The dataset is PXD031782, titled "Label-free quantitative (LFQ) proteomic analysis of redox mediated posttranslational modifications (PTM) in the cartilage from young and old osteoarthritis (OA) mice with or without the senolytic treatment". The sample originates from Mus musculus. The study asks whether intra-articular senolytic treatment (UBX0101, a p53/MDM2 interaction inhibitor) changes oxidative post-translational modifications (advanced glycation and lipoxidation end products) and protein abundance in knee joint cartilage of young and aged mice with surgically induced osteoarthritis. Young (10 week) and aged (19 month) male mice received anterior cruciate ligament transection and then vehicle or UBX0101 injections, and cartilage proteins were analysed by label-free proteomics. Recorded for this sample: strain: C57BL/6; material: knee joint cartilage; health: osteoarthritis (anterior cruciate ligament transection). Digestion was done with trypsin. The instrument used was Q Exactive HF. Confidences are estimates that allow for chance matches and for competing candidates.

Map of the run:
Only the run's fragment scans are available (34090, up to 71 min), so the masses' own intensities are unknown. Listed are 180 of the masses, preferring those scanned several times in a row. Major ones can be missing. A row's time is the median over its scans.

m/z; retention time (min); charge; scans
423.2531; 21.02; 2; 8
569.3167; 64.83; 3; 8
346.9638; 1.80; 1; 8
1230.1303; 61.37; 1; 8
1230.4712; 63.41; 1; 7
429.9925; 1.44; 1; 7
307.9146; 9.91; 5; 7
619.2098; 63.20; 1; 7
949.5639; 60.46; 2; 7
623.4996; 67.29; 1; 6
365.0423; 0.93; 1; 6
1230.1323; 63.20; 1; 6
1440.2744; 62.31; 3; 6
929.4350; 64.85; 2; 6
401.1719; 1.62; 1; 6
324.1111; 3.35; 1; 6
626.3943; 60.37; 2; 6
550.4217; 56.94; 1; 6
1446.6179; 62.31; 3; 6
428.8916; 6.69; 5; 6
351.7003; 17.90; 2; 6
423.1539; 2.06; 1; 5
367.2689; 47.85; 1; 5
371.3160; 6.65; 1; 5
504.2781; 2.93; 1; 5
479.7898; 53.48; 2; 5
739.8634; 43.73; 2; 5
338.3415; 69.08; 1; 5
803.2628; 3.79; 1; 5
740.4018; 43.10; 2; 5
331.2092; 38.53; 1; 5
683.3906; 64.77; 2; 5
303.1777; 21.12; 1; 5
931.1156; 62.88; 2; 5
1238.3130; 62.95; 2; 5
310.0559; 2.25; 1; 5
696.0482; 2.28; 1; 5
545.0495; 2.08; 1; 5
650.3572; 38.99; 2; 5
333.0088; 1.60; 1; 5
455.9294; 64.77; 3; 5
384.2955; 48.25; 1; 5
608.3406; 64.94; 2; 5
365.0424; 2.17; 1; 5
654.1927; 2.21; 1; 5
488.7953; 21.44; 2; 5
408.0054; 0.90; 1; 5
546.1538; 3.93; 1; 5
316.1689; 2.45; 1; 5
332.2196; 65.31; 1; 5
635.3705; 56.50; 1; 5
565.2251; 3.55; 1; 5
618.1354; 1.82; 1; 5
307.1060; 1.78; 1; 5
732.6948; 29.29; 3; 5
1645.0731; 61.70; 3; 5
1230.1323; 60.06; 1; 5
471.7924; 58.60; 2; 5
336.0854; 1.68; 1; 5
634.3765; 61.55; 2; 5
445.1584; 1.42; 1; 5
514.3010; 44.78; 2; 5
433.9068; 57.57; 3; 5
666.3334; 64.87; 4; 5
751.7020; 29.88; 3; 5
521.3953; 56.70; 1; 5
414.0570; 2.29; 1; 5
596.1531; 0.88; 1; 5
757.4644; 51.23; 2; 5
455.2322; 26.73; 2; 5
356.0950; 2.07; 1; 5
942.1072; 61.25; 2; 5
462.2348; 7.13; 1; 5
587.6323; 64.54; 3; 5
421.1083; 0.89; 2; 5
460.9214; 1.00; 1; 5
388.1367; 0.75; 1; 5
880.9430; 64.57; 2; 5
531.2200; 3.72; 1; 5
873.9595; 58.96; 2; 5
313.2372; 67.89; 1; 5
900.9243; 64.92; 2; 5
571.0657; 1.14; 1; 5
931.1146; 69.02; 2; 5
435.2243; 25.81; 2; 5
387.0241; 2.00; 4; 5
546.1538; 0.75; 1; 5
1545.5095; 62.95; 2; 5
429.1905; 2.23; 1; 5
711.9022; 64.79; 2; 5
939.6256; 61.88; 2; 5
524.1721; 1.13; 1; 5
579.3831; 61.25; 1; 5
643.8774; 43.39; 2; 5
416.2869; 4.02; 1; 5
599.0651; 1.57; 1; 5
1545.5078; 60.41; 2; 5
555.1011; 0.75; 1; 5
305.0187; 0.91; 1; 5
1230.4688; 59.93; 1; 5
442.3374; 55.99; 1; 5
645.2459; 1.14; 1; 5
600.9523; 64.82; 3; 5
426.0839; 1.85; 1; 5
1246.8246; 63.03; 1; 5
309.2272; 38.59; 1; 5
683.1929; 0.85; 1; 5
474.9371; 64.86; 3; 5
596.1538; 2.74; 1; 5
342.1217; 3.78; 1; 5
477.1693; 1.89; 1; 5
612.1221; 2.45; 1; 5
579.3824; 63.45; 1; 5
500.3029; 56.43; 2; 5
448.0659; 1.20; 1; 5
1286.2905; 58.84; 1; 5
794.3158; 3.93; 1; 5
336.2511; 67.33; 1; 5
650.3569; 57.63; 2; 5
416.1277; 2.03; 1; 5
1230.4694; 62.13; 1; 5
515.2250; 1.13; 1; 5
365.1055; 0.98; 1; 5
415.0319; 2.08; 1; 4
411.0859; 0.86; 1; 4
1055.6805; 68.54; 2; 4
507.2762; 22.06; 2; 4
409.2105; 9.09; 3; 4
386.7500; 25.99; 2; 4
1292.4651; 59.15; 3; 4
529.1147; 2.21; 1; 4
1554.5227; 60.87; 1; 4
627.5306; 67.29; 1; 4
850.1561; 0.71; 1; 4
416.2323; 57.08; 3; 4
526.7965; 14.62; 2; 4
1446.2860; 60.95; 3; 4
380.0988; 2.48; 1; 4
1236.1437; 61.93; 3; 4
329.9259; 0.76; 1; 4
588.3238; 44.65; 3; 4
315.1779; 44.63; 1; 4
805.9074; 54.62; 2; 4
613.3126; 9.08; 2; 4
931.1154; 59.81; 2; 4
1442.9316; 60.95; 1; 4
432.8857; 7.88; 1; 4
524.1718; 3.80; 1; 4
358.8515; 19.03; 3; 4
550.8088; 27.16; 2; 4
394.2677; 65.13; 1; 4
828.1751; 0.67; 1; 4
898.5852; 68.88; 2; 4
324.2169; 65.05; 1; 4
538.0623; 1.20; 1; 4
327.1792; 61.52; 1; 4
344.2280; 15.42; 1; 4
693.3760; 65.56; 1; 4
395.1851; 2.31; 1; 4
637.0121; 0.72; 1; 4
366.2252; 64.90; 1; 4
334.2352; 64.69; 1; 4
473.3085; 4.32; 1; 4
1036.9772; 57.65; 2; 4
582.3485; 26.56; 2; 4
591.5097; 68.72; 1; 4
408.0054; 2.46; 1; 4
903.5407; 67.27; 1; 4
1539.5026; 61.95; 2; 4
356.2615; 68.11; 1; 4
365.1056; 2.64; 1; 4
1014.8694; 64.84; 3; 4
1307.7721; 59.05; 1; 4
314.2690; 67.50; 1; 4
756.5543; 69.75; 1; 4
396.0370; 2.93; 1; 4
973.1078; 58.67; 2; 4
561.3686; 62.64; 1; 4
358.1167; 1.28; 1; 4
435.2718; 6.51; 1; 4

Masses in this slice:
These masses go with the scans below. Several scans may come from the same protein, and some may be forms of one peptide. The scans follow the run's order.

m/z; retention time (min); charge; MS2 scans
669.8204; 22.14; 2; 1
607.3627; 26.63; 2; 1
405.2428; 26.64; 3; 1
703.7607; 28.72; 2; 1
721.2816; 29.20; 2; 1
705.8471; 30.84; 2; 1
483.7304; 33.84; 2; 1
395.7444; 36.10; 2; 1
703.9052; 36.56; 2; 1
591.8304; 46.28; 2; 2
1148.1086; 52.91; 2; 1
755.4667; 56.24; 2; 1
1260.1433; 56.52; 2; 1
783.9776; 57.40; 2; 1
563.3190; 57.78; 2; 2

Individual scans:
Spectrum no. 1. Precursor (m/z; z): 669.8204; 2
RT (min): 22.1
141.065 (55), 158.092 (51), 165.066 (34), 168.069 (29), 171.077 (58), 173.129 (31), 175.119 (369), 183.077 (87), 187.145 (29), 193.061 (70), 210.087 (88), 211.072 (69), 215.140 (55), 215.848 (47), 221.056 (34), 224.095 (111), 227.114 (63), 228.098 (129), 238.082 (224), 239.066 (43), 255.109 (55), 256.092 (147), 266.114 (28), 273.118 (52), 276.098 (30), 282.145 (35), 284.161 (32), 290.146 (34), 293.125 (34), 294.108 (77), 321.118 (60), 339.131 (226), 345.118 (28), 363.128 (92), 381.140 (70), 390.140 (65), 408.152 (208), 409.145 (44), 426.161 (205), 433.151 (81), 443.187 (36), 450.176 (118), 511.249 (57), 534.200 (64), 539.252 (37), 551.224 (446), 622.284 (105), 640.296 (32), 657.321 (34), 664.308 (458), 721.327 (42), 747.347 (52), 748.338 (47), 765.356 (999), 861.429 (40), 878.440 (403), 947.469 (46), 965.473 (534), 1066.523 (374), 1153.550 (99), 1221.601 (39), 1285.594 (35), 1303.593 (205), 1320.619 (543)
Peak assignments: 175.119: y1 | 290.146: y2 | 450.176: y3 | 551.224: y4 | 664.308: y5 | 765.356: y6 | 878.440: y7 | 965.473: y8 | 1066.523: y9 | 1153.550: y10 | 273.118: b2 | 433.151: y3-NH3 | 534.200: y4-NH3 | 747.347: y6-H2O | 947.469: y8-H2O | 255.109: b2-H2O | 256.092: b2-NH3 | 443.187: b4-H2O | 657.321: b6-H2O | 158.092: a1 | 187.145: internal LT-CO | 215.140: internal LT
Top candidate: (cam)-QSTSLTLTC(cam)DR
Estimated confidence: high, 90%
From: Neutrophilic granule protein (Ngp, O08692)

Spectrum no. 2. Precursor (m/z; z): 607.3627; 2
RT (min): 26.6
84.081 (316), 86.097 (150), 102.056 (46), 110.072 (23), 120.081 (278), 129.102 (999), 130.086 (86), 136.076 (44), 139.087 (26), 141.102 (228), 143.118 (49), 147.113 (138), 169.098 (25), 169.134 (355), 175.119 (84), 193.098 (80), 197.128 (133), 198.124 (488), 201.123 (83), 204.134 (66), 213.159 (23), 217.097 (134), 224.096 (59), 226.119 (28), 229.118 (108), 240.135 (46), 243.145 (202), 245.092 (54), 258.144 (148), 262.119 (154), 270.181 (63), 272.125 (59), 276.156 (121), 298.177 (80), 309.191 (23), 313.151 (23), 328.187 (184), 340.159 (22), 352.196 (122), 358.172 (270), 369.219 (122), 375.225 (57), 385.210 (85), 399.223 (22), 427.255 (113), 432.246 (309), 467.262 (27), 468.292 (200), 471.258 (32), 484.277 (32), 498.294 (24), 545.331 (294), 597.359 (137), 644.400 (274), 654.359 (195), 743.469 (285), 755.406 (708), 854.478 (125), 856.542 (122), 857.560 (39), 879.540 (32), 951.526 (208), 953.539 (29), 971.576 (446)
Peak assignments: 147.113: y1 | 276.156: y2 | 375.225: y3 | 432.246: y4 | 545.331: y5 | 644.400: y6 | 743.469: y7 | 856.542: y8 | 971.576: y9 | 243.145: b2 | 358.172: b3 | 471.258: b4 | 129.102: y1-H2O | 130.086: y1-NH3 | 258.144: y2-H2O | 226.119: b2-NH3 | 340.159: b3-H2O | 270.181: internal VLG | 328.187: internal DIV | 399.223: internal LGVE | 427.255: internal DIVV | 84.081: imm K-NH3 | 86.097: imm L/I | 102.056: imm E
Top candidate: (cam)-GKDIVVLGVEK
Estimated confidence: moderate, 70%
From: Proteasome subunit alpha type-7 (Psma7, Q9Z2U0), if the peptide is right

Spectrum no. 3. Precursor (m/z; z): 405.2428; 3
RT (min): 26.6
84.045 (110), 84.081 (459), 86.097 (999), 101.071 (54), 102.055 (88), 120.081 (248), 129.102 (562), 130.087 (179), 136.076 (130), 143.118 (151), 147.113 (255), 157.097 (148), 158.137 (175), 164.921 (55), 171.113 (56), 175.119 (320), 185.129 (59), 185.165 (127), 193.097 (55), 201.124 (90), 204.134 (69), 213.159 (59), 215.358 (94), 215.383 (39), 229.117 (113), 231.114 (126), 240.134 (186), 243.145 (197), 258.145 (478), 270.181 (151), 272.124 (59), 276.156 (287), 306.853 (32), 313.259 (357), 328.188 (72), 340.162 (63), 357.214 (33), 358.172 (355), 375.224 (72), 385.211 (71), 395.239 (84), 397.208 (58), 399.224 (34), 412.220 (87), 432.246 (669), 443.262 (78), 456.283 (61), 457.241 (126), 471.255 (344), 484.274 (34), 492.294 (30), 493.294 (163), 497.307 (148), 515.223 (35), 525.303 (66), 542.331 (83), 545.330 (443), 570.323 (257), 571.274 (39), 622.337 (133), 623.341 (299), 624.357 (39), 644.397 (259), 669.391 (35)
Peak assignments: 147.113: y1 | 276.156: y2 | 375.224: y3 | 432.246: y4 | 545.330: y5 | 644.397: y6 | 243.145: b2 | 358.172: b3 | 471.255: b4 | 570.323: b5 | 669.391: b6 | 129.102: y1-H2O | 130.087: y1-NH3 | 258.145: y2-H2O | 357.214: y3-H2O | 340.162: b3-H2O | 525.303: b10-H2O 2+ | 443.262: a4 | 542.331: a5 | 143.118: internal LG-CO | 157.097: internal GV | 171.113: internal LG | 185.165: internal IV-CO | 201.124: internal DI-CO | 213.159: internal IV | 229.117: internal DI | 270.181: internal VLG | 328.188: internal DIV | 399.224: internal LGVE | 456.283: internal KDIV | 84.045: imm E-H2O | 84.081: imm K-NH3 | 86.097: imm L/I | 102.055: imm E
Top candidate: (cam)-GKDIVVLGVEK
Estimated confidence: moderate, 70%
From: Proteasome subunit alpha type-7 (Psma7, Q9Z2U0), if the peptide is right

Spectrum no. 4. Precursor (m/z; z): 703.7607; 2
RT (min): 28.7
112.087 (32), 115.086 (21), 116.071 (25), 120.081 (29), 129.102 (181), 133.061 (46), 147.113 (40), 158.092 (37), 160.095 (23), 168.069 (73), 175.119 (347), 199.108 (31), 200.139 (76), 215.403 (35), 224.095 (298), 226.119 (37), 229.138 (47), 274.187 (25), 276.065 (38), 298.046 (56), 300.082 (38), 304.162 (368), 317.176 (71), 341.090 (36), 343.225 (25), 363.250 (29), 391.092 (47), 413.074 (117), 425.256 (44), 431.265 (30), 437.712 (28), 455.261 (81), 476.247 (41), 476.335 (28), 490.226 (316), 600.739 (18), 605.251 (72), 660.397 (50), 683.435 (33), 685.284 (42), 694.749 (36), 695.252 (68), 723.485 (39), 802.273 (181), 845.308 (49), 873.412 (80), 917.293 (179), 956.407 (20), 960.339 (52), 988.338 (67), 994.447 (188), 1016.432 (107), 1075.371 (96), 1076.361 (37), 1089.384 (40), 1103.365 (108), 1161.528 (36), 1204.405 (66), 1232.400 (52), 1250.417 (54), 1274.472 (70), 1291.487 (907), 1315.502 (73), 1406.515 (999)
Peak assignments: 175.119: y1 | 304.162: y2 | 490.226: y4 | 605.251: y5 | 994.447: y8 | 1291.487: y10 | 276.065: b2 | 413.074: b3 | 802.273: b6 | 917.293: b7 | 1103.365: b9 | 1232.400: b10 | 158.092: y1-NH3 | 1274.472: y10-NH3 | 1075.371: a9 | 1204.405: a10 | 694.749: parent-H2O 2+ | 695.252: parent-NH3 2+ | 1406.515: parent | 298.046: internal C(cam)D(na) | 112.087: imm R-NH3 | 120.081: imm F
Top candidate: DC(cam)DFLEDGEER with a sodium ion in place of a proton (+21.982 Da); the site is not settled
Estimated confidence: high, 90%
From: Neutrophilic granule protein (Ngp, O08692)

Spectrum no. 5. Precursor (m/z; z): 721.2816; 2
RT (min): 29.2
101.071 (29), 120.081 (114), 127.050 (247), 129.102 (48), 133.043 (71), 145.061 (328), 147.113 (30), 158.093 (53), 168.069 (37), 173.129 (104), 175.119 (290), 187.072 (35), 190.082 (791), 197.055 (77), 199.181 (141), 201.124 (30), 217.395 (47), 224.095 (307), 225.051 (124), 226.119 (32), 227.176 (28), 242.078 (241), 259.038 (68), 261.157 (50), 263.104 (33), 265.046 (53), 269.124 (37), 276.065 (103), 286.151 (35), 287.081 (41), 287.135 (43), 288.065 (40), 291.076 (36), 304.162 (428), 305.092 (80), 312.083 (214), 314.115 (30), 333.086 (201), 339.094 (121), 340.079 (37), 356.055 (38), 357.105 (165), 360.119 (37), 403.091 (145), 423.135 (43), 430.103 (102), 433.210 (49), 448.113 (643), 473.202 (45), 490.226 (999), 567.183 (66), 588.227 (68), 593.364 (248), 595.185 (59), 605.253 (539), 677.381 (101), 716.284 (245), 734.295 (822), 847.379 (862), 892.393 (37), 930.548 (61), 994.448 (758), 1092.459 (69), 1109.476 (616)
Compared with scan 4, this peptide measures about 35.04 Da heavier. Recurring here: that scan's y1, y2, y4, y5 and y8. Moved by the same mass: scan 4's b3 to 448.113.
Peak assignments: 175.119: y1 | 304.162: y2 | 490.226: y4 | 605.253: y5 | 734.295: y6 | 847.379: y7 | 994.448: y8 | 1109.476: y9 | 333.086: b2 | 448.113: b3 | 595.185: b4 | 158.093: y1-NH3 | 286.151: y2-H2O | 287.135: y2-NH3 | 473.202: y4-NH3 | 588.227: y5-NH3 | 716.284: y6-H2O | 430.103: b3-H2O | 145.061: a1 | 305.092: a2 | 567.183: a4 | 187.072: internal GE | 263.104: internal DF | 276.065: internal C(cam)D | 423.135: internal C(cam)DF | 120.081: imm F | 133.043: imm C(cam)
Top candidate: (cam)-DC(cam)DFLEDGEER
Estimated confidence: high, 90%
From: Neutrophilic granule protein (Ngp, O08692)

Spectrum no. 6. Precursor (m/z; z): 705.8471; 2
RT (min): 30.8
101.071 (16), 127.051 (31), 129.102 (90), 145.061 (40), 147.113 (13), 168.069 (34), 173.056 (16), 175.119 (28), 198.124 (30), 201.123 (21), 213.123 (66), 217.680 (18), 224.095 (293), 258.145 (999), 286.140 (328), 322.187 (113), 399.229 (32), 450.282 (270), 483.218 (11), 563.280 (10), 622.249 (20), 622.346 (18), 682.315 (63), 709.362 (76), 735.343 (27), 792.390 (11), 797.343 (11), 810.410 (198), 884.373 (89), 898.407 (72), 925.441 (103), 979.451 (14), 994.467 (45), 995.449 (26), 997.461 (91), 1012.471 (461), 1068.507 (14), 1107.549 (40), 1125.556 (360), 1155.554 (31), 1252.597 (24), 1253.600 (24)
Peak assignments: 147.113: y1 | 450.282: y3 | 709.362: y6 | 810.410: y7 | 925.441: y8 | 1012.471: y9 | 1125.556: y10 | 563.280: y10 2+ | 173.056: b1 | 286.140: b2 | 129.102: y1-H2O | 994.467: y9-H2O | 995.449: y9-NH3 | 1107.549: y10-H2O | 145.061: a1 | 258.145: a2 | 201.123: internal IS
Top candidate: (cam)-DIISDTSGDFRK
Estimated confidence: moderate, 80%
Close rivals: D(cam)IISDTSGDFRK (very low, 5%)
The doubt is over which residue is modified.
From: Annexin A2 (Anxa2, P07356)

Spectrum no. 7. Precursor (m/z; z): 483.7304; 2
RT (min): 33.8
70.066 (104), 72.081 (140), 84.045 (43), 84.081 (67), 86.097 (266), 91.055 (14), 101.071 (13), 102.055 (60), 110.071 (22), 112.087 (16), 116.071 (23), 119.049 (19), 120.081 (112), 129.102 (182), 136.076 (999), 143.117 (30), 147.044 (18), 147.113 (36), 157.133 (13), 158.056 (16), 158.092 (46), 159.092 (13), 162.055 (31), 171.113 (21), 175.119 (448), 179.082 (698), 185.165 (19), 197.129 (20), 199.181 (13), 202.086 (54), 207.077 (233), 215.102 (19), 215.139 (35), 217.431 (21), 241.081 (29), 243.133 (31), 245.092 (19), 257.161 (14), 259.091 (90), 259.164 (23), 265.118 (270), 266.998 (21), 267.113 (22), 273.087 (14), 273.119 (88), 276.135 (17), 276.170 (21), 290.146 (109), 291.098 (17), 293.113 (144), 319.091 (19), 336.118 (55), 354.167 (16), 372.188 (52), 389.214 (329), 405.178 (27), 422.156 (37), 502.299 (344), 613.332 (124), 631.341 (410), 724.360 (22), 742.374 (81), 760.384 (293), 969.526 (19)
Peak assignments: 175.119: y1 | 290.146: y2 | 389.214: y3 | 502.299: y4 | 631.341: y5 | 760.384: y6 | 207.077: b1 | 336.118: b2 | 158.092: y1-NH3 | 273.119: y2-NH3 | 372.188: y3-NH3 | 613.332: y5-H2O | 742.374: y6-H2O | 179.082: a1 | 215.102: internal VD | 215.139: internal EI-CO | 241.081: internal EE-H2O | 243.133: internal EI | 259.091: internal EE | 72.081: imm V | 84.045: imm E-H2O | 86.097: imm L/I | 102.055: imm E | 112.087: imm R-NH3 | 136.076: imm Y
Top candidate: (carb)-YEEIVDR
Estimated confidence: high, 85%
From: Neutrophilic granule protein (Ngp, O08692) (or a close relative)

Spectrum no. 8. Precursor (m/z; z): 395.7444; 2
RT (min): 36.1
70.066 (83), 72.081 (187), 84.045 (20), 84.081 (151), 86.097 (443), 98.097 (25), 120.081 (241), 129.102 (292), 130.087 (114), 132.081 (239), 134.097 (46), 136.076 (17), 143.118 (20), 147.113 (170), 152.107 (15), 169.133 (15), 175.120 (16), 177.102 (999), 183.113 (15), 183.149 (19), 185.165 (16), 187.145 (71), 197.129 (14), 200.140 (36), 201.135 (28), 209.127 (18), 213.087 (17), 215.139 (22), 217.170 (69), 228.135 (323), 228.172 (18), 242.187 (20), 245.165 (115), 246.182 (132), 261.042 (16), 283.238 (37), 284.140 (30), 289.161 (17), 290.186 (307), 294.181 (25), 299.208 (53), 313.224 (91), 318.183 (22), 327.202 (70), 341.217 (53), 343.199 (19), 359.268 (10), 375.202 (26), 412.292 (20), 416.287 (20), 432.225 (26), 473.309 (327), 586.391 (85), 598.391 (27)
Peak assignments: 147.113: y1 | 246.182: y2 | 359.268: y3 | 416.287: y4 | 473.309: y5 | 586.391: y6 | 318.183: b2 | 375.202: b3 | 432.225: b4 | 129.102: y1-H2O | 130.087: y1-NH3 | 228.172: y2-H2O | 177.102: a1 | 290.186: a2 | 228.135: internal LGG | 327.202: internal GGLV | 341.217: internal LGGL | 72.081: imm V | 84.081: imm K-NH3 | 86.097: imm L/I | 120.081: imm F
Top candidate: (cam)-FLGGLVK
Estimated confidence: high, 90%
From: Extended synaptotagmin-1 (Esyt1, Q3U7R1)

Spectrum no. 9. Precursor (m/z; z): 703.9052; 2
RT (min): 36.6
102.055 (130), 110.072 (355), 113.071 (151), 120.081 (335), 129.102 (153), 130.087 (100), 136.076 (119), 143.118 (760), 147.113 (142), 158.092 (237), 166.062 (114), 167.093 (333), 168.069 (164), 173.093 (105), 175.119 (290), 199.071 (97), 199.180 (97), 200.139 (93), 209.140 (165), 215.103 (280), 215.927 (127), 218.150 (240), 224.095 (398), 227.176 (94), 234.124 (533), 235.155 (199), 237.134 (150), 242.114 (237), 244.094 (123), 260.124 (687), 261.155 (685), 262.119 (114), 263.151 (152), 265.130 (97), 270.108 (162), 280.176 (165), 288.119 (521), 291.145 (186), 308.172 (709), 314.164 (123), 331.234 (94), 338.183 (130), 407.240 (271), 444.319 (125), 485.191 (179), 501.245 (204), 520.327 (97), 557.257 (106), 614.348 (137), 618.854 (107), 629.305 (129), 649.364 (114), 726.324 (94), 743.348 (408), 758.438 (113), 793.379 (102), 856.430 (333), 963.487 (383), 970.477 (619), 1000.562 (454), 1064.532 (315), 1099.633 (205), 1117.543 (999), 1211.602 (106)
Peak assignments: 147.113: y1 | 218.150: y2 | 331.234: y3 | 444.319: y4 | 758.438: y7 | 1000.562: y9 | 1099.633: y10 | 618.854: y11 2+ | 308.172: b2 | 407.240: b3 | 520.327: b4 | 649.364: b5 | 963.487: b8 | 129.102: y1-H2O | 130.087: y1-NH3 | 200.139: y2-H2O | 143.118: a1 | 280.176: a2 | 102.055: imm E | 110.072: imm H
Top candidate: (cam)-IHVLEAQDLIAK
Estimated confidence: moderate, 65%
Close rivals: IH(cam)VLEAQDLIAK (very low, 15%)
The doubt is over which residue is modified.
From: Extended synaptotagmin-1 (Esyt1, Q3U7R1)

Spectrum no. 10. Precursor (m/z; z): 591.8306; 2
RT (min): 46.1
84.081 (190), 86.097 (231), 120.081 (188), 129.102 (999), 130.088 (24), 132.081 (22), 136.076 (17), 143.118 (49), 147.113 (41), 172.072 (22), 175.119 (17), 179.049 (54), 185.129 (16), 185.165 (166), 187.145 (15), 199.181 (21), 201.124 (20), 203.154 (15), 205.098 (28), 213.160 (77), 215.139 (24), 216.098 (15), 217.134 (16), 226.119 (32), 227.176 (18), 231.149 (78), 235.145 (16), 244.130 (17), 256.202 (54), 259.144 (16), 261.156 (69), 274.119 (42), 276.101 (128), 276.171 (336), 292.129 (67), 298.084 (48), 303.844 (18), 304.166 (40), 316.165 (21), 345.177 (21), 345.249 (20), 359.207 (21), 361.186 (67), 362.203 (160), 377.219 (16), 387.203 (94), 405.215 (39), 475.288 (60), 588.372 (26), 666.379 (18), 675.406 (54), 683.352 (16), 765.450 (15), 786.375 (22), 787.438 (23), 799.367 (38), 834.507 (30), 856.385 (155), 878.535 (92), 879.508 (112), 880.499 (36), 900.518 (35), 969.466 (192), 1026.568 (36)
Peak assignments: 147.113: y1 | 261.156: y2 | 362.203: y3 | 475.288: y4 | 588.372: y5 | 675.406: y6 | 1026.568: y9 | 304.166: b2 | 361.186: b3 | 130.088: y1-NH3 | 244.130: y2-NH3 | 345.177: y3-NH3 | 129.102: a1 | 276.171: a2 | 187.145: internal IT-CO | 199.181: internal LI-CO | 201.124: internal SL | 205.098: internal FG | 215.139: internal IT | 216.098: internal TN | 227.176: internal LI | 274.119: internal GFS-H2O | 292.129: internal GFS | 405.215: internal GFSL | 84.081: imm K-NH3 | 86.097: imm L/I | 120.081: imm F
Top candidate: (cam)-VFGFSLITNK
Estimated confidence: high, 90%
From: Purine nucleoside phosphorylase (Pnp, P23492)

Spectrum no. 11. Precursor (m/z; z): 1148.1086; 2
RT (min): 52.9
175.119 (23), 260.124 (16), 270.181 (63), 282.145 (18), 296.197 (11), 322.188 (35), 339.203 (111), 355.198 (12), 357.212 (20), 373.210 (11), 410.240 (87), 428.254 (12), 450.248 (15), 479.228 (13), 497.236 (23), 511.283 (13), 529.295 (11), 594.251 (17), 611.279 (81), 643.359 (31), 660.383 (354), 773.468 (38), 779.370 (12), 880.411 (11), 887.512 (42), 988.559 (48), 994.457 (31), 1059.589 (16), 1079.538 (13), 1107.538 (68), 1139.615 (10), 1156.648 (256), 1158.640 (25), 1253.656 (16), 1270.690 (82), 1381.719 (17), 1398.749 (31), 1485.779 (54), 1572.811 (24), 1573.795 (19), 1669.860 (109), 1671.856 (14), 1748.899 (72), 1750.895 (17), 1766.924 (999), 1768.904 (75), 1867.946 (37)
Peak assignments: 175.119: y1 | 322.188: y2 | 450.248: y3 | 660.383: y5 | 773.468: y6 | 887.512: y7 | 988.559: y8 | 1059.589: y9 | 1156.648: y10 | 1270.690: y11 | 1398.749: y12 | 1485.779: y13 | 1572.811: y14 | 1669.860: y15 | 1766.924: y16 | 1867.946: y17 | 270.181: b2 | 357.212: b3 | 428.254: b4 | 529.295: b5 | 643.359: y5-NH3 | 1253.656: y11-NH3 | 1381.719: y12-NH3 | 1748.899: y16-H2O | 339.203: b3-H2O | 410.240: b4-H2O | 511.283: b5-H2O | 260.124: internal SAT | 282.145: internal PPS | 373.210: internal LSAT | 497.236: internal PPSSQ | 611.279: internal PPSSQN
Top candidate: (carb)-LLSATPPSSQNPATNIPLQFR
Estimated confidence: high, 85%
From: Neutrophilic granule protein (Ngp, O08692)

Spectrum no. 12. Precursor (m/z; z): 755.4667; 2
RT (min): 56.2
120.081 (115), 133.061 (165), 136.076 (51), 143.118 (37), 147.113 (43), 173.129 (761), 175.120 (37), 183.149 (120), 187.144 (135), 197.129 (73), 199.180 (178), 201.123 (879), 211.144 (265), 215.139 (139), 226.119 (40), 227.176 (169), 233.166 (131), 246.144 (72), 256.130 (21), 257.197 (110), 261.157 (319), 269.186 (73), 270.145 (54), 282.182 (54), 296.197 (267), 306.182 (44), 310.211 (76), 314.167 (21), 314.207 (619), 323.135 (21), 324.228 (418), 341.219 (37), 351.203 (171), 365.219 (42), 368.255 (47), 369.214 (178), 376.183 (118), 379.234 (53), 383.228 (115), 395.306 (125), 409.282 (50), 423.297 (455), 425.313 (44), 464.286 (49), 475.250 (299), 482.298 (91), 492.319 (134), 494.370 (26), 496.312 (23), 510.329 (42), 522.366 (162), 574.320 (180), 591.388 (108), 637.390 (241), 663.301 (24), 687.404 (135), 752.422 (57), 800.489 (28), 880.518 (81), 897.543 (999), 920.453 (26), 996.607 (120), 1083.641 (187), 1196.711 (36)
Peak assignments: 147.113: y1 | 261.157: y2 | 376.183: y3 | 475.250: y4 | 574.320: y5 | 687.404: y6 | 800.489: y7 | 897.543: y8 | 996.607: y9 | 1083.641: y10 | 201.123: b2 | 314.207: b3 | 880.518: y8-NH3 | 296.197: b3-H2O | 409.282: b4-H2O | 496.312: b5-H2O | 173.129: a2 | 183.149: internal PL-CO | 197.129: internal VP | 199.180: internal IL-CO | 211.144: internal PL | 227.176: internal IL | 310.211: internal VPL | 324.228: internal PLL | 423.297: internal VPLL | 425.313: internal LLVV | 522.366: internal PLLVV | 637.390: internal PLLVVD
Top candidate: SILLSVPLLVVDNK
Estimated confidence: very high, 99%
From: Coatomer subunit alpha (Copa, Q8CIE6)

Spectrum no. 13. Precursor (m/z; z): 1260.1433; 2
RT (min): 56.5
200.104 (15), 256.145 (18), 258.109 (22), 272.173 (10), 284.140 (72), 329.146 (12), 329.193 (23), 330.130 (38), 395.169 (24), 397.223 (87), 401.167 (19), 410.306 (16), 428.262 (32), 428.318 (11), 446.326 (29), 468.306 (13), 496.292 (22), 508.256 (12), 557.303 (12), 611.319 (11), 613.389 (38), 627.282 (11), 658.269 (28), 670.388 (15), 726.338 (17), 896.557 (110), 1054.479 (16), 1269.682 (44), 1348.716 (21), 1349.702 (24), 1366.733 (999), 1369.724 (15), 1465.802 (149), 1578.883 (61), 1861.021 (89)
Peak assignments: 272.173: y2 | 329.193: y3 | 428.262: y4 | 557.303: y5 | 670.388: y6 | 896.557: y8 | 1269.682: y12 | 1366.733: y13 | 1465.802: y14 | 1578.883: y15 | 330.130: b3 | 401.167: b4 | 658.269: b6 | 1054.479: b9 | 1348.716: y13-H2O | 1349.702: y13-NH3 | 200.104: internal AQ | 256.145: internal PW-CO | 258.109: internal QE | 284.140: internal PW | 329.146: internal AQE | 397.223: internal PWL | 496.292: internal PWLV
Top candidate: DDVAQEPWLVPGSNDLLLEVGPR
Estimated confidence: very high, 99%
From: Phosphoribosylformylglycinamidine synthase (Pfas, Q5SUR0)

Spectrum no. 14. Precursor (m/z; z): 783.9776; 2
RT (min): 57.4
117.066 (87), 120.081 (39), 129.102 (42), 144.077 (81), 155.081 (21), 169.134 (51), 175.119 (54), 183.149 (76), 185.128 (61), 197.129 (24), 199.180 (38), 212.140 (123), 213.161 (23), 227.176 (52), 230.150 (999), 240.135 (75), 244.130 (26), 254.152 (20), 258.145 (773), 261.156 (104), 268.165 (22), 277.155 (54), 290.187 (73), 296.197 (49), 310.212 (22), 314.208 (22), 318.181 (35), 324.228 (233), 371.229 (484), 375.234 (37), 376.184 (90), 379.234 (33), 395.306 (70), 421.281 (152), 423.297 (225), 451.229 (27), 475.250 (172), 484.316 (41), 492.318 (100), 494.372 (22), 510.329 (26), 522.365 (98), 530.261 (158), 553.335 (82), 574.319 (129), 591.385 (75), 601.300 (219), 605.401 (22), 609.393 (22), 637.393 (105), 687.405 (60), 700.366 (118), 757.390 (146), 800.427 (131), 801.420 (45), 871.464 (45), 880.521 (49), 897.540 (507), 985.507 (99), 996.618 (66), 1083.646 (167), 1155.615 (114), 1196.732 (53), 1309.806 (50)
Against scan 12, this peptide measures about 57.02 Da heavier. The peaks in common include that scan's y2, y3, y4, y5, y6, y8, y9 and y10. Shifted by that mass: that scan's b2 to 258.145, b3 to 371.229.
Peak assignments: 261.156: y2 | 376.184: y3 | 475.250: y4 | 574.319: y5 | 687.405: y6 | 897.540: y8 | 996.618: y9 | 1083.646: y10 | 1196.732: y11 | 1309.806: y12 | 258.145: b2 | 371.229: b3 | 484.316: b4 | 129.102: y1-H2O | 244.130: y2-NH3 | 880.521: y8-NH3 | 240.135: b2-H2O | 553.335: b5-H2O | 117.066: a1 | 230.150: a2 | 169.134: internal VP-CO | 197.129: internal VP | 199.180: internal IL-CO | 213.161: internal LV | 227.176: internal IL | 296.197: internal LLS-H2O | 310.212: internal VPL | 314.208: internal LLS | 324.228: internal PLL | 423.297: internal VPLL | 522.365: internal PLLVV | 637.393: internal PLLVVD
Top candidate: (cam)-SILLSVPLLVVDNK
Estimated confidence: moderate, 75%
From: Coatomer subunit alpha (Copa, Q8CIE6), if the peptide is right

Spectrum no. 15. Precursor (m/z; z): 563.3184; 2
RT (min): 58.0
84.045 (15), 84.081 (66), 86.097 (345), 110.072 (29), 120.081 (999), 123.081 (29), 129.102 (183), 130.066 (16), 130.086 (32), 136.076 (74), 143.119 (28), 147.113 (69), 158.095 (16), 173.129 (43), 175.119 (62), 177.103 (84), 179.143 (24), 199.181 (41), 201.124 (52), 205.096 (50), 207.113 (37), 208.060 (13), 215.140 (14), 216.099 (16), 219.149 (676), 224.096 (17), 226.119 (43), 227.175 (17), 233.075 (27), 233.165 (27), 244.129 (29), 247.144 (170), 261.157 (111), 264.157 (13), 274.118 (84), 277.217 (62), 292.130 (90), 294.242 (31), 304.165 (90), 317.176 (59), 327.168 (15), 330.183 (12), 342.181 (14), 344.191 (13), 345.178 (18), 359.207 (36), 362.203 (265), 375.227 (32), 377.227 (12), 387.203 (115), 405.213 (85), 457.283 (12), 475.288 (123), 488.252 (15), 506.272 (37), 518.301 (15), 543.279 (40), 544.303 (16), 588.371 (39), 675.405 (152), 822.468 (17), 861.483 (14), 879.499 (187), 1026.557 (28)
Relative to scan 10, this peptide measures about 57.02 Da lighter. Recurring here: that scan's y1, y2, y3, y4, y5, y6 and y9. Shifted by that mass: that scan's b2 to 247.144, b3 to 304.165.
Peak assignments: 147.113: y1 | 261.157: y2 | 362.203: y3 | 475.288: y4 | 588.371: y5 | 675.405: y6 | 822.468: y7 | 879.499: y8 | 1026.557: y9 | 247.144: b2 | 304.165: b3 | 129.102: y1-H2O | 130.086: y1-NH3 | 244.129: y2-NH3 | 344.191: y3-H2O | 345.178: y3-NH3 | 457.283: y4-H2O | 861.483: y8-H2O | 219.149: a2 | 173.129: internal SL-CO | 177.103: internal FG-CO | 199.181: internal LI-CO | 201.124: internal SL | 205.096: internal FG | 215.140: internal IT | 216.099: internal TN | 227.175: internal LI | 274.118: internal GFS-H2O | 292.130: internal GFS | 405.213: internal GFSL | 84.081: imm K-NH3 | 86.097: imm L/I | 120.081: imm F
Top candidate: VFGFSLITNK
Estimated confidence: very high, 99%
From: Purine nucleoside phosphorylase (Pnp, P23492)

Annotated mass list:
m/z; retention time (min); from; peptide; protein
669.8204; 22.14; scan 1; (cam)-QSTSLTLTC(cam)DR; Ngp
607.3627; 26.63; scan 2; (cam)-GKDIVVLGVEK (uncertain); Psma7, if the peptide is right
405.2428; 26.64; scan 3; (cam)-GKDIVVLGVEK (uncertain); Psma7, if the peptide is right
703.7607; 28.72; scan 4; DC(cam)DFLEDGEER + a sodium ion in place of a proton (+21.982 Da) (site open); Ngp
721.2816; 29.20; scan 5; (cam)-DC(cam)DFLEDGEER; Ngp
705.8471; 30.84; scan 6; (cam)-DIISDTSGDFRK (site uncertain); Anxa2
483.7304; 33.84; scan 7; (carb)-YEEIVDR; Ngp (or a close relative)
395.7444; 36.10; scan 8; (cam)-FLGGLVK; Esyt1
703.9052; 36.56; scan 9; (cam)-IHVLEAQDLIAK (site uncertain); Esyt1
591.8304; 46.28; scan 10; (cam)-VFGFSLITNK; Pnp
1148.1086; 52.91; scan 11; (carb)-LLSATPPSSQNPATNIPLQFR; Ngp
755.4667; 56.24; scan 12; SILLSVPLLVVDNK; Copa
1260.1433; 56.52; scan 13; DDVAQEPWLVPGSNDLLLEVGPR; Pfas
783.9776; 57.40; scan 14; (cam)-SILLSVPLLVVDNK (uncertain); Copa, if the peptide is right
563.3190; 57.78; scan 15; VFGFSLITNK; Pnp

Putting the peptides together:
- Scans 1, 4, 5, 7 and 11: 4 peptides of Neutrophilic granule protein (Ngp, O08692). These scans cover residues 27-33, 50-70, 86-96 and 107-117 of its 167 residues. 1 of the peptides could also come from a close relative.
- Scans 8 and 9: 2 peptides of Extended synaptotagmin-1 (Esyt1, Q3U7R1). These scans cover residues 638-649 and 652-658 of its 1092 residues.